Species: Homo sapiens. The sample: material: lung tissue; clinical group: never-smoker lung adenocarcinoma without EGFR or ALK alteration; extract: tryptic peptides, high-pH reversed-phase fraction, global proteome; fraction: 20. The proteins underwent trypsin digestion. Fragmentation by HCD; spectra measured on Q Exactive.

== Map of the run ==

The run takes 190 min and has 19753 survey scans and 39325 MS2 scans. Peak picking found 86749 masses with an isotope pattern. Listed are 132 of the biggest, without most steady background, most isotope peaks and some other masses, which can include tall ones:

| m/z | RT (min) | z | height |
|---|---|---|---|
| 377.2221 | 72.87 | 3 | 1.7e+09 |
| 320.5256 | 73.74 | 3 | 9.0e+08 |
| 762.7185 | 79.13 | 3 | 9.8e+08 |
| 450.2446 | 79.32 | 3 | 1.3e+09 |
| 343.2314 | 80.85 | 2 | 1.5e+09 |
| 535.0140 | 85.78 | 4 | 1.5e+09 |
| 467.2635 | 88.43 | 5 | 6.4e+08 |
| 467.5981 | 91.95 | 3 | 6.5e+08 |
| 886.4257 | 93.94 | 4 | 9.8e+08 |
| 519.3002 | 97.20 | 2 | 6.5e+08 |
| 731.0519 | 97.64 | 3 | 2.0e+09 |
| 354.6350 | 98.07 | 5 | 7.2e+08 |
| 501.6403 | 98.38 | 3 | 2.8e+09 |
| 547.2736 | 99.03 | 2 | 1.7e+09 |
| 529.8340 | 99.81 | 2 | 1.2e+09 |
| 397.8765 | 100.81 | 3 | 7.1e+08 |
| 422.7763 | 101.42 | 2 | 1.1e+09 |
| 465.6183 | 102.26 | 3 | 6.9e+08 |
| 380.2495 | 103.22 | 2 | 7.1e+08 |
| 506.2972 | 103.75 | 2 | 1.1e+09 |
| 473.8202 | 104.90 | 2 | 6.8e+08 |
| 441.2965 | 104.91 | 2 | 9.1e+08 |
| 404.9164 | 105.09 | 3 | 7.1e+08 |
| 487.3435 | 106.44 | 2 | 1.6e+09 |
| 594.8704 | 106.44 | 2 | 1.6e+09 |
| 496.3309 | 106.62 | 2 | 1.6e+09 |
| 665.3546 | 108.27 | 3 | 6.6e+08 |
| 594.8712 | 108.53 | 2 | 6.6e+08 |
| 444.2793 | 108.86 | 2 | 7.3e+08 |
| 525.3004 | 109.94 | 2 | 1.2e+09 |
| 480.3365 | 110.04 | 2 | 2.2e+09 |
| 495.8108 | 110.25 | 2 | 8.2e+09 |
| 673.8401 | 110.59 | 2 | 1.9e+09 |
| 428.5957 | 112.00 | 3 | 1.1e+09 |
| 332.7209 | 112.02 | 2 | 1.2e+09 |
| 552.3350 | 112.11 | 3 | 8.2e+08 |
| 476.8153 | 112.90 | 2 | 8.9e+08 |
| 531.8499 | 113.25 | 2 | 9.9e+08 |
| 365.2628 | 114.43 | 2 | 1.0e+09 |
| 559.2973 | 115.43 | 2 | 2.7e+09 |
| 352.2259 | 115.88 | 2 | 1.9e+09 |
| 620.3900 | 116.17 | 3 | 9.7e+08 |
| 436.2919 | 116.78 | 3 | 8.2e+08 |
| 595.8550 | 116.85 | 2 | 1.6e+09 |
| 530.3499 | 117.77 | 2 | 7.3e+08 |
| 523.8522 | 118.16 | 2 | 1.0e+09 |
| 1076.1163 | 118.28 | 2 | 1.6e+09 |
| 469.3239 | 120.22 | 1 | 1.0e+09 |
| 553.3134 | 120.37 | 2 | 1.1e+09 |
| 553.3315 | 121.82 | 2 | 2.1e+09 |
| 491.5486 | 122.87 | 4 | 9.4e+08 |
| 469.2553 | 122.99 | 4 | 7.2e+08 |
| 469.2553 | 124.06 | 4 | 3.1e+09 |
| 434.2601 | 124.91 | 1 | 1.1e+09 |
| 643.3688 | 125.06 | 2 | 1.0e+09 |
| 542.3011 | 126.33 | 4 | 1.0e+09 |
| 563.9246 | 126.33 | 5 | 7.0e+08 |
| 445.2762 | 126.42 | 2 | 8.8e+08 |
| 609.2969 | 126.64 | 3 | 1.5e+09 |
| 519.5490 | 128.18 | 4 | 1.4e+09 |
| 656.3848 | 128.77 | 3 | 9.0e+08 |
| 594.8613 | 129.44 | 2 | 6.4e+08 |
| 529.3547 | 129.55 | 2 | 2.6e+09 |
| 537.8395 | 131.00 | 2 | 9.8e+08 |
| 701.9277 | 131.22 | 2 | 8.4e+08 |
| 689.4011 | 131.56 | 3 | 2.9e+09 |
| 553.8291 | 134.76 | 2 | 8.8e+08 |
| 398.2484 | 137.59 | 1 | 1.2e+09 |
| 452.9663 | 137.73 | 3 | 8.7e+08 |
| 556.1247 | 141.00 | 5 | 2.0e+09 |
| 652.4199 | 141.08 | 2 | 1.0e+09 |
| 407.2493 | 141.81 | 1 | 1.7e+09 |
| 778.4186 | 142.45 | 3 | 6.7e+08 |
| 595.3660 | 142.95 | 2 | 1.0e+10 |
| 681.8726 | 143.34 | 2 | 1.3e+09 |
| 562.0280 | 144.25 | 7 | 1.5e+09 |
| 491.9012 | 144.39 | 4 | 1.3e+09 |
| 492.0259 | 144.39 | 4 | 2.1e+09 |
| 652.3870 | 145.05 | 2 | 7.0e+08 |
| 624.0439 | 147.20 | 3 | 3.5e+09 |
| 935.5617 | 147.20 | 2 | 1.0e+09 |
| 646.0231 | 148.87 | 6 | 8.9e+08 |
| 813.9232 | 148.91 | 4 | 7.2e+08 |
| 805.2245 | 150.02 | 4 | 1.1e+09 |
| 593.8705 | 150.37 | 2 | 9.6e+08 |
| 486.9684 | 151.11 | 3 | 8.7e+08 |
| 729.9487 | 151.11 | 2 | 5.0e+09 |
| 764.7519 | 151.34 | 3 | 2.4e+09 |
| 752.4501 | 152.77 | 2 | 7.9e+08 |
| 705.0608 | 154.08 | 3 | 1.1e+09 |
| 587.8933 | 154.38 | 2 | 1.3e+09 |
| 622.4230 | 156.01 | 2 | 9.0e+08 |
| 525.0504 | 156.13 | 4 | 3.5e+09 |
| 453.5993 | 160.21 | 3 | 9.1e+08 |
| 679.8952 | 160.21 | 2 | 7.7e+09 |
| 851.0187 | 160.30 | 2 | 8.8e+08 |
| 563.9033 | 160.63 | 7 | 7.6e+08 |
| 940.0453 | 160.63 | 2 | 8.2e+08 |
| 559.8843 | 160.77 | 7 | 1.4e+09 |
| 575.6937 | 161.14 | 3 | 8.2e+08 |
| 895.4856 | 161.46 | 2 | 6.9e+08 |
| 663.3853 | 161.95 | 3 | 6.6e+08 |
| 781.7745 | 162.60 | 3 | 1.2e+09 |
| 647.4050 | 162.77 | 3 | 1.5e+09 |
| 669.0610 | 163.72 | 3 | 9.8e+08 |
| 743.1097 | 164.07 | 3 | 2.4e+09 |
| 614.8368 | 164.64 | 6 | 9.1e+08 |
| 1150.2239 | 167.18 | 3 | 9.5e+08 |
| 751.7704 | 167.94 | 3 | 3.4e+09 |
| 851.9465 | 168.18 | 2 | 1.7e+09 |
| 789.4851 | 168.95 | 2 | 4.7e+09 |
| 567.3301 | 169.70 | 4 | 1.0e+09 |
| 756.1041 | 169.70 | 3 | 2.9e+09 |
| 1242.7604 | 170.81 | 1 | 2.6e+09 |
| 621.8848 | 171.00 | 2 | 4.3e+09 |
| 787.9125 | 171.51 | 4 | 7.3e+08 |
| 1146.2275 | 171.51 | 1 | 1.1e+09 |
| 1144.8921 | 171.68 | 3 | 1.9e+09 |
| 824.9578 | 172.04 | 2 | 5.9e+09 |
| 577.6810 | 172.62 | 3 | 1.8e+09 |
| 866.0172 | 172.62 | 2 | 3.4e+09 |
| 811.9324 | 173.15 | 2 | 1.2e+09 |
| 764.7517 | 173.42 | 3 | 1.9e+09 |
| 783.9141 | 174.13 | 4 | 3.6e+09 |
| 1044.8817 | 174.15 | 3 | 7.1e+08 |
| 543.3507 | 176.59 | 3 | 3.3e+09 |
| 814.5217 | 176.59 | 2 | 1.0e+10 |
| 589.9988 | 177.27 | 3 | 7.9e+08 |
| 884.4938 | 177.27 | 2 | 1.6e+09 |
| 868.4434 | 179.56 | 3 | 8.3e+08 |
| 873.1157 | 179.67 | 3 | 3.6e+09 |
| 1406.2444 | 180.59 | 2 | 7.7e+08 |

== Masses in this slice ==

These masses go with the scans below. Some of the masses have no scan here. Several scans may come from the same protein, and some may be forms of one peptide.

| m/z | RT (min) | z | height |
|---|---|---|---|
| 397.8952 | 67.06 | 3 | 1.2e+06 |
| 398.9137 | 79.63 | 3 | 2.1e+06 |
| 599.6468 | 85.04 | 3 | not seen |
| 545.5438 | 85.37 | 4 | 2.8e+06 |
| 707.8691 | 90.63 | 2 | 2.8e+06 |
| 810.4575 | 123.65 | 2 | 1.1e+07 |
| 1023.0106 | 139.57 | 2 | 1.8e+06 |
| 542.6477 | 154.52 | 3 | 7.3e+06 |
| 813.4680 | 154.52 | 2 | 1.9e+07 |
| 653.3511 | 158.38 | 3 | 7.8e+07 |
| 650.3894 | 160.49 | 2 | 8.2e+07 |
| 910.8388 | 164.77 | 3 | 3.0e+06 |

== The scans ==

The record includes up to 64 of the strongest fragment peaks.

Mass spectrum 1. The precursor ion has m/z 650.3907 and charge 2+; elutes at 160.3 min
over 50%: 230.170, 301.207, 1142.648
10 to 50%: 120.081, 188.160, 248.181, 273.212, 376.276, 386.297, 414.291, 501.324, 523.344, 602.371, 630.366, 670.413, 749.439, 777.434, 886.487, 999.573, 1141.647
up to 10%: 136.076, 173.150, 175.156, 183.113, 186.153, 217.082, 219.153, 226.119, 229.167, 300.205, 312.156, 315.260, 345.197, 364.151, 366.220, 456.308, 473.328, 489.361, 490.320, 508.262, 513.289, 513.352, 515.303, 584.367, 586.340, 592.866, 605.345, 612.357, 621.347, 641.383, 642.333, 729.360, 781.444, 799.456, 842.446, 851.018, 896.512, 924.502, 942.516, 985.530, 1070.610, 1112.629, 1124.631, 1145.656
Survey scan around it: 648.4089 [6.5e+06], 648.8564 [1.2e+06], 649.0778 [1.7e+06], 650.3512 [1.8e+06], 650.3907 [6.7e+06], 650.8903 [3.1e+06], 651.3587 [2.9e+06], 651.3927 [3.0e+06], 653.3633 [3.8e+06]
Assignment: [TMT6plex]-ALSEFFK[TMT6plex]
Probability correct: 99%
Alternatives: nothing close
From: Isoform 8 of Filamin-B (FLNB, O75369-8)
Annotated peaks: imm F = 120.081, int SE = 217.082, cleaved tag = 230.170, a1 = 273.212, b1 = 301.207, int SEF = 364.151, y1 = 376.276, a2 = 386.297, b2 = 414.291, a3 = 473.328, b3 = 501.324, y2 = 523.344, a4 = 602.371, b4-H2O = 612.357, b4 = 630.366, prec-H2O++ = 641.383, y3 = 670.413, a5 = 749.439, b5 = 777.434, y4-H2O = 781.444, y4 = 799.456, y5 = 886.487, a6 = 896.512, b6 = 924.502, y6 = 999.573

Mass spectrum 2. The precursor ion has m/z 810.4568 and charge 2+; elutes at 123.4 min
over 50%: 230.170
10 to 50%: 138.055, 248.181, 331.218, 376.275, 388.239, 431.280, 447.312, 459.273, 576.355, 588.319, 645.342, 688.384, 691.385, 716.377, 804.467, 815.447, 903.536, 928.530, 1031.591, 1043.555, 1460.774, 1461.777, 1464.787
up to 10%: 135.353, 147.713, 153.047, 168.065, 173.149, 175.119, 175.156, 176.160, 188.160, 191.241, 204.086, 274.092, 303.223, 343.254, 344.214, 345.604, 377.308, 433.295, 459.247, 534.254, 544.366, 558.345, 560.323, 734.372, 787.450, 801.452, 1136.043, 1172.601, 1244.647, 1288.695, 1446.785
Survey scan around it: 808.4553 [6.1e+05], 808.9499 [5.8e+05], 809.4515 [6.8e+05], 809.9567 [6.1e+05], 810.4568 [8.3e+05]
Assignment: no confident match

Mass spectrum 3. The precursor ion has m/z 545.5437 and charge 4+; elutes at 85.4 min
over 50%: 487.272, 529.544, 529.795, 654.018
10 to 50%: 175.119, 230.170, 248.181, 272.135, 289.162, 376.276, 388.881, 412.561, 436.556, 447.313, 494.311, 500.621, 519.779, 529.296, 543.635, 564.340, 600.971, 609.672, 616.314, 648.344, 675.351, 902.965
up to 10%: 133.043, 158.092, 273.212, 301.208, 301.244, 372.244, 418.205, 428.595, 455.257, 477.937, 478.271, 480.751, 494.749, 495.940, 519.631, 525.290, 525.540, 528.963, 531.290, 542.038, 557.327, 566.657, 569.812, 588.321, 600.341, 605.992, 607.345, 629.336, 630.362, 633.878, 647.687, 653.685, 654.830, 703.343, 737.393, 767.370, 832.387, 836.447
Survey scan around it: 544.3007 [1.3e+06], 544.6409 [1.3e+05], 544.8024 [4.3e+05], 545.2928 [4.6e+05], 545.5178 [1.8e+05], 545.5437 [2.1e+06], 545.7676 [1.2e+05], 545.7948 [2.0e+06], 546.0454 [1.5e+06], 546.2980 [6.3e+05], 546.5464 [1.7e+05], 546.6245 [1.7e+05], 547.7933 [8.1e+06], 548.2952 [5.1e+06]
Assignment: [TMT6plex]-AADESERGM[Oxidation]K[TMT6plex]VIENR
Probability correct: 99%
Alternatives: nothing close
From: Tropomyosin alpha-4 chain (TPM4, P67936) (or a close relative)
Annotated peaks: y1-NH3 = 158.092, y1 = 175.119, cleaved tag = 230.170, y2-NH3 = 272.135, a1 = 273.212, y2 = 289.162, b1 = 301.208, b2 = 372.244, y3 = 418.205, b3 = 487.272, y6++ = 494.311, b7++ = 494.749, prec-CH4SO++++ = 529.544, prec-CH4SO++++ iso1 = 529.795, y4 = 531.290, a4 = 588.321, b4 = 616.314, y5 = 630.362, a5 = 675.351, b5 = 703.343, b6 = 832.387

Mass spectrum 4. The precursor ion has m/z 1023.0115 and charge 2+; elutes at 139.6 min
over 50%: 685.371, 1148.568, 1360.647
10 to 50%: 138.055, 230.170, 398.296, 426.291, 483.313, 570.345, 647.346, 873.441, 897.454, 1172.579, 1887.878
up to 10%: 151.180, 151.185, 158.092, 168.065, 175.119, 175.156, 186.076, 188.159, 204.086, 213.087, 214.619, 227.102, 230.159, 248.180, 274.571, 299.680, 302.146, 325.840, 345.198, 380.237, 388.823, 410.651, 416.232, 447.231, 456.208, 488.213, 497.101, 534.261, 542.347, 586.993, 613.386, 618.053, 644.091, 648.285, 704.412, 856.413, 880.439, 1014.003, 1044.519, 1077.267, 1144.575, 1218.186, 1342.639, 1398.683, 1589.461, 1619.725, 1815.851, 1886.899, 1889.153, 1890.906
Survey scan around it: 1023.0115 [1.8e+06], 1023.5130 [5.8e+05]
Assignment: [TMT6plex]-PVGSDPDFQPELSGAGSR
Probability correct: 99%
Alternatives: nothing close
From: Thioredoxin-like protein 1 (TXNL1, O43396)
Annotated peaks: y1-NH3 = 158.092, y1 = 175.119, int DP = 213.087, int PE = 227.102, cleaved tag = 230.170, y3-NH3 = 302.146, a2 = 398.296, b2 = 426.291, y5 = 447.231, b3 = 483.313, int PDFQ = 488.213, y6 = 534.261, a4 = 542.347, b4 = 570.345, y7 = 647.346, b5 = 685.371, y9-NH3 = 856.413, y9 = 873.441, b7 = 897.454, prec-H2O++ = 1014.003, b8 = 1044.519, a9 = 1144.575, y11 = 1148.568, b9 = 1172.579, y13-H2O = 1342.639, y13 = 1360.647, b11 = 1398.683, y16 = 1619.725

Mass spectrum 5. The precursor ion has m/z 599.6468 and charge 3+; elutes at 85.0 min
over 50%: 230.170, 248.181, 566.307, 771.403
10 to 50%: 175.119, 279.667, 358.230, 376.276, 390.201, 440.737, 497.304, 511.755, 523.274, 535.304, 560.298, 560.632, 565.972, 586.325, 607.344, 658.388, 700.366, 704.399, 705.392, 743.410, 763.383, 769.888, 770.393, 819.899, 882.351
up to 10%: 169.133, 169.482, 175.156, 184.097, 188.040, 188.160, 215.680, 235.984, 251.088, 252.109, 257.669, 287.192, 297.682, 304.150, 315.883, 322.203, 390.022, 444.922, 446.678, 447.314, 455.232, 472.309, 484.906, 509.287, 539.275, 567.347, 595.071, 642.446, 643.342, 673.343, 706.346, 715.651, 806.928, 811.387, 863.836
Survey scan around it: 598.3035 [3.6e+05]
Assignment: [TMT6plex]-C[Carbamidomethyl]PVGGAHNAPC[Carbamidomethyl]AK[TMT6plex]
Probability correct: 98%
Alternatives: nothing close
From: Integrin alpha-10 (ITGA10, O75578)
Annotated peaks: cleaved tag = 230.170, y1 = 376.276, b1 = 390.201, y2 = 447.314, b8++ = 511.755, b3 = 586.325, y3 = 607.344, b4 = 643.342, b5 = 700.366, y4 = 704.399, a6 = 743.410, b6 = 771.403

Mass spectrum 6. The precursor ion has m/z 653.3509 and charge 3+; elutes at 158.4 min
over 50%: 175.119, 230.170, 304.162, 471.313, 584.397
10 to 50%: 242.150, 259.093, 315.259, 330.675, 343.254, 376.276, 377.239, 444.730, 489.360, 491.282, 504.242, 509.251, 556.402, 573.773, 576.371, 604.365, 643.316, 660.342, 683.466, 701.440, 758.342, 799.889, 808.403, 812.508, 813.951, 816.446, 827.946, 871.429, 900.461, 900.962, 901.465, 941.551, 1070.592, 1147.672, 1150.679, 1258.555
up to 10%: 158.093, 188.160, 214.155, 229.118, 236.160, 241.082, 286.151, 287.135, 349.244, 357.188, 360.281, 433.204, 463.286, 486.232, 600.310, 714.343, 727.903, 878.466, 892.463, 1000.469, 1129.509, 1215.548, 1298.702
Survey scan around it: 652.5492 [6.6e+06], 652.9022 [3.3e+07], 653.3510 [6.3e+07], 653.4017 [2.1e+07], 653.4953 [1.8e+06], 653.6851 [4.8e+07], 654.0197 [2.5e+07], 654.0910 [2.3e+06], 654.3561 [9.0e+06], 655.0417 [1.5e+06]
Assignment: [TMT6plex]-IQLVEEELDRAQ[Deamidated]ER
Probability correct: 99%
Alternatives: nothing close
From: Tropomyosin alpha-4 chain (TPM4, P67936) (or a close relative)
Annotated peaks: y1-NH3 = 158.093, y1 = 175.119, int QL-CO = 214.155, int VE = 229.118, cleaved tag = 230.170, int EE-H2O = 241.082, int QL = 242.150, int EE = 259.093, y2-H2O = 286.151, y2-NH3 = 287.135, y2 = 304.162, a1 = 315.259, y5++ = 330.675, b1 = 343.254, int RAQ[Deamidated] = 357.188, y3 = 433.204, y7++ = 444.730, b2 = 471.313, y4-H2O = 486.232, y4 = 504.242, y8++ = 509.251, a3 = 556.402, y9++ = 573.773, b3 = 584.397, y5-NH3 = 643.316, y5 = 660.342, b4 = 683.466, b10++ = 727.903, y6-NH3 = 758.342, y13-NH3++ = 799.889, y13++ = 808.403, b5 = 812.508, b12++ = 827.946, y7-NH3 = 871.429, b13++ = 892.463, b6 = 941.551, y8-NH3 = 1000.469, b7 = 1070.592, y9-NH3 = 1129.509, y10-NH3 = 1258.555, b9 = 1298.702

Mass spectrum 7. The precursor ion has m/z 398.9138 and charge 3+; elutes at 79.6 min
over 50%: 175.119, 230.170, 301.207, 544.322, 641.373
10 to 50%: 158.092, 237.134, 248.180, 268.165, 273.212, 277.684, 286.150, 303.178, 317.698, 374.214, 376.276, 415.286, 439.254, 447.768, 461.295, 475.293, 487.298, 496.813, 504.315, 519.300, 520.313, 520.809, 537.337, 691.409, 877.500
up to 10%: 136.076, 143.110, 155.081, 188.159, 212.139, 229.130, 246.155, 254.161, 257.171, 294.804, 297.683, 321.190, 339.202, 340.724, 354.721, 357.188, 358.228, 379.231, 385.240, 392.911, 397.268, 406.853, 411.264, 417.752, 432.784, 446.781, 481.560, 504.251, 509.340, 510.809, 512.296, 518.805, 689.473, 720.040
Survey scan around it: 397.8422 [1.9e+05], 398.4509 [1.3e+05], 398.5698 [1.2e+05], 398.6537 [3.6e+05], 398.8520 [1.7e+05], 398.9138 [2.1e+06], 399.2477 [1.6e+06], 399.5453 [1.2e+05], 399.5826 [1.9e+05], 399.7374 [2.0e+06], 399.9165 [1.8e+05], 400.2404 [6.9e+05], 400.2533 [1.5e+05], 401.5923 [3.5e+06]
Assignment: [TMT6plex]-APRPGLAGAR
Probability correct: 99%
Alternatives: nothing close
From: KN motif and ankyrin repeat domain-containing protein 3 (KANK3, Q6NY19)
Annotated peaks: int PG = 155.081, y1-NH3 = 158.092, y1 = 175.119, y2-NH3 = 229.130, cleaved tag = 230.170, y2 = 246.155, int PR = 254.161, int PGL = 268.165, a1 = 273.212, b3++ = 277.684, y3-NH3 = 286.150, b1 = 301.207, y3 = 303.178, b4-NH3++ = 317.698, y7++ = 321.190, int PGLA = 339.202, b5++ = 354.721, y4-NH3 = 357.188, y4 = 374.214, prec-H2O+++ = 392.911, b6++ = 411.264, y9-NH3++ = 439.254, b7++ = 446.781, y9++ = 447.768, b8++ = 475.293, y5 = 487.298, b9++ = 510.809, b3-NH3 = 537.337, y6 = 544.322, y7 = 641.373, b5-NH3 = 691.409, y9-NH3 = 877.500

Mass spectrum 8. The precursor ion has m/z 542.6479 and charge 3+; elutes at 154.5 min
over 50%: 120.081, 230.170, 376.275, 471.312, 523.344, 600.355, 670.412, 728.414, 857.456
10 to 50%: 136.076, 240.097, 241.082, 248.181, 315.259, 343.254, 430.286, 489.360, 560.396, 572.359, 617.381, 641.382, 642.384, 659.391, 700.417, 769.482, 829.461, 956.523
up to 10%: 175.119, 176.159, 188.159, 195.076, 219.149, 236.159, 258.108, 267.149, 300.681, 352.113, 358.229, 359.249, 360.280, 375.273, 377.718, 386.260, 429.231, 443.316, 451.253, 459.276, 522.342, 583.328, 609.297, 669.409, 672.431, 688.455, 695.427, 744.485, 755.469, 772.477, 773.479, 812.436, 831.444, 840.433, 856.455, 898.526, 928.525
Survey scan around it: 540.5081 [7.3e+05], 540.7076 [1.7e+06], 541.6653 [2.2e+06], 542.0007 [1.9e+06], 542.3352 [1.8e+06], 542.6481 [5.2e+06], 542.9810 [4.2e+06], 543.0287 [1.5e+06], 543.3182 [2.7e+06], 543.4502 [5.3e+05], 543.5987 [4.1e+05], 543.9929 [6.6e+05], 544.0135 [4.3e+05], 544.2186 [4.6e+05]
Assignment: [TMT6plex]-LQEQEVFFK[TMT6plex]
Probability correct: 99%
Alternatives: nothing close
From: STE20-like serine/threonine-protein kinase (SLK, Q9H2G2)
Annotated peaks: imm F = 120.081, cleaved tag = 230.170, int QE-H2O = 240.097, int QE = 258.108, a1 = 315.259, b1 = 343.254, y1-NH3 = 359.249, y1 = 376.275, a2 = 443.316, b2 = 471.312, y2 = 523.344, a3 = 572.359, b3-NH3 = 583.328, b3 = 600.355, y3 = 670.412, a4 = 700.417, b4 = 728.414, y4 = 769.482, a5 = 829.461, b5-NH3 = 840.433, b5 = 857.456, y5 = 898.526, a6 = 928.525, b6 = 956.523

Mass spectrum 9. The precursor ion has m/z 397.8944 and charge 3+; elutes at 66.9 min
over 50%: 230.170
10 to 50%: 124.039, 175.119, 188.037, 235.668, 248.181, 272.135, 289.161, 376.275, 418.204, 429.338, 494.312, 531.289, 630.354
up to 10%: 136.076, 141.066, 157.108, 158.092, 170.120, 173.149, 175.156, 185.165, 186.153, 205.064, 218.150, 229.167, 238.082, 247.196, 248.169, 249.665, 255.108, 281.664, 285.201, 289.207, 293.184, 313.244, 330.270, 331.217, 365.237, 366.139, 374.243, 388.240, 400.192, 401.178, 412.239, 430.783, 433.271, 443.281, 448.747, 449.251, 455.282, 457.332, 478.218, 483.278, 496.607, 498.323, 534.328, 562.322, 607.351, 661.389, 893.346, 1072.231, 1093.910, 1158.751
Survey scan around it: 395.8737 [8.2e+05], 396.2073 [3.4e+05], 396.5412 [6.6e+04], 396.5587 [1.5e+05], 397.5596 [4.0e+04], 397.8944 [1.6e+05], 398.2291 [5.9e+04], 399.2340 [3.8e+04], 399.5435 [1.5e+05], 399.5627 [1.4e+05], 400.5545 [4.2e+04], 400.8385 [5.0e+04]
Relative to scan 3, the neutral mass is about 987.48 Da lighter. The peaks in common include that scan's y1, y2, y3, y4, y5 and y6++.
Assignment: GM[Oxidation]K[TMT6plex]VIENR
Probability correct: 99%
Alternatives: nothing close
From: Tropomyosin alpha-4 chain (TPM4, P67936) (or a close relative)
Annotated peaks: b2-CH4SO = 141.066, y1-H2O = 157.108, y1-NH3 = 158.092, y1 = 175.119, b2 = 205.064, cleaved tag = 230.170, y2-NH3 = 272.135, b3++ = 281.664, y2 = 289.161, y3-H2O = 400.192, y3-NH3 = 401.178, y3 = 418.204, y6++ = 494.312, b3-CH4SO = 498.323, y4 = 531.289, a3 = 534.328, b3 = 562.322, y5 = 630.354, b4 = 661.389

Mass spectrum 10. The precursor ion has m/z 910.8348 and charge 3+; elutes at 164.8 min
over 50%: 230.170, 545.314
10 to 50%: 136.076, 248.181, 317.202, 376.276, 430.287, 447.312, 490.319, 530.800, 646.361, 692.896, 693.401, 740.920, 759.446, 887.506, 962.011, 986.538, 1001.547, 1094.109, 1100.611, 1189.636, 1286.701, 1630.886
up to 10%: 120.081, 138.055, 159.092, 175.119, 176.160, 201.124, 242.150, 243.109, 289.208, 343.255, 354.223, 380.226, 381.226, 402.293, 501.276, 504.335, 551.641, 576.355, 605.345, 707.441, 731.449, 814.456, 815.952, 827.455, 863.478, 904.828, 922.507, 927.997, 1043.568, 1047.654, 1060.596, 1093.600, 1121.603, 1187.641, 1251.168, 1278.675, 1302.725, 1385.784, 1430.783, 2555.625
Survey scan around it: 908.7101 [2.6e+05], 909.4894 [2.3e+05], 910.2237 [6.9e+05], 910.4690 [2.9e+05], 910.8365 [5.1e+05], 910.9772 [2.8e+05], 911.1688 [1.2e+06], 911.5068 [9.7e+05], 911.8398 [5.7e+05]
Assignment: [TMT6plex]-SLDTLQNVSLQLEGLERDNK[TMT6plex]
Probability correct: 99%
Alternatives: nothing close
From: Protein Daple (CCDC88C, Q9P219)
Annotated peaks: int SL = 201.124, cleaved tag = 230.170, int LQ = 242.150, int QN = 243.109, a1 = 289.208, b1 = 317.202, y1 = 376.276, y4++ = 381.226, a2 = 402.293, b2 = 430.287, y2 = 490.319, y7++ = 530.800, b3 = 545.314, y3 = 605.345, b4 = 646.361, a5 = 731.449, b5 = 759.446, y12++ = 815.952, b6 = 887.506, prec-H2O+++ = 904.828, y14++ = 922.507, y15++ = 986.538, b7 = 1001.547, y7-NH3 = 1043.568, y7 = 1060.596, y17++ = 1093.600, y17++ iso1 = 1094.109, b8 = 1100.611, b9 = 1187.641, y8 = 1189.636, y9 = 1302.725, y10 = 1430.783, y12 = 1630.886

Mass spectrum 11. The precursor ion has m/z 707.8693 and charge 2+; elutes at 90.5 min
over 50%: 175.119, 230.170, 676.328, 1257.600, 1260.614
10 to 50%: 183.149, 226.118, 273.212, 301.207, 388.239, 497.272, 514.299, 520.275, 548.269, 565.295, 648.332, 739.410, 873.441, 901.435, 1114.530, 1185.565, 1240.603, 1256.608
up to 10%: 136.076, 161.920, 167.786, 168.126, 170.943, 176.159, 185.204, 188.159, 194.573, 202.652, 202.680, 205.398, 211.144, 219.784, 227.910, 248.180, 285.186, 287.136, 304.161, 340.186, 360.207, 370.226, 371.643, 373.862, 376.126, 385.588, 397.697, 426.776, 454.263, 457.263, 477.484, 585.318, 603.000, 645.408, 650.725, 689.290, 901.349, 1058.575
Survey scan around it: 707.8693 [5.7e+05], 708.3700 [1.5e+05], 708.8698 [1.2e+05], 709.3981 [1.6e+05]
Assignment: [TMT6plex]-ASC[Carbamidomethyl]QPQPLER
Probability correct: 99%
Alternatives: nothing close
From: Oxysterol-binding protein-related protein 2 (OSBPL2, Q9H1P3)
Annotated peaks: y1 = 175.119, int PL-CO = 183.149, int PL = 211.144, int QP = 226.118, cleaved tag = 230.170, a1 = 273.212, y2-NH3 = 287.136, b1 = 301.207, y2 = 304.161, int PLE = 340.186, b2-H2O = 370.226, int SC[Carbamidomethyl]Q = 376.126, b2 = 388.239, y4-NH3 = 497.272, y4 = 514.299, a3 = 520.275, b3 = 548.269, int PQPLE = 565.295, a4 = 648.332, b4 = 676.328, y6 = 739.410, a6 = 873.441, b6 = 901.435, y9 = 1114.530

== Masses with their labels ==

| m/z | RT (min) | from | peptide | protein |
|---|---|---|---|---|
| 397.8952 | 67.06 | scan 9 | GM[Oxidation]K[TMT6plex]VIENR | TPM4 (or a close relative) |
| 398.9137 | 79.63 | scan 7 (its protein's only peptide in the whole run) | [TMT6plex]-APRPGLAGAR | KANK3 (rests on one peptide) |
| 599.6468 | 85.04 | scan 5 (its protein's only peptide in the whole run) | [TMT6plex]-C[Carbamidomethyl]PVGGAHNAPC[Carbamidomethyl]AK[TMT6plex] | ITGA10 (rests on one peptide) |
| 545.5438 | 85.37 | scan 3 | [TMT6plex]-AADESERGM[Oxidation]K[TMT6plex]VIENR | TPM4 (or a close relative) |
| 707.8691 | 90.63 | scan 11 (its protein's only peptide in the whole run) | [TMT6plex]-ASC[Carbamidomethyl]QPQPLER | OSBPL2 (rests on one peptide) |
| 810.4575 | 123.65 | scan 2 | unlabelled | - |
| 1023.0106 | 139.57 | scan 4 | [TMT6plex]-PVGSDPDFQPELSGAGSR | TXNL1 |
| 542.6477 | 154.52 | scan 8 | [TMT6plex]-LQEQEVFFK[TMT6plex] | SLK |
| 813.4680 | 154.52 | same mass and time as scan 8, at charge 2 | [TMT6plex]-LQEQEVFFK[TMT6plex] | SLK |
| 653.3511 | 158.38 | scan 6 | [TMT6plex]-IQLVEEELDRAQ[Deamidated]ER | TPM4 (or a close relative) |
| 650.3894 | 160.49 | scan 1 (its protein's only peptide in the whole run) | [TMT6plex]-ALSEFFK[TMT6plex] | FLNB (rests on one peptide) |
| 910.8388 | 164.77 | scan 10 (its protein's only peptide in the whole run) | [TMT6plex]-SLDTLQNVSLQLEGLERDNK[TMT6plex] | CCDC88C (rests on one peptide) |

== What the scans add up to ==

- Scans 3, 6 and 9: 3 peptides of Tropomyosin alpha-4 chain (TPM4, P67936). These scans cover residues 56-69 and 83-97 of its 248 residues. Each could also come from a close relative.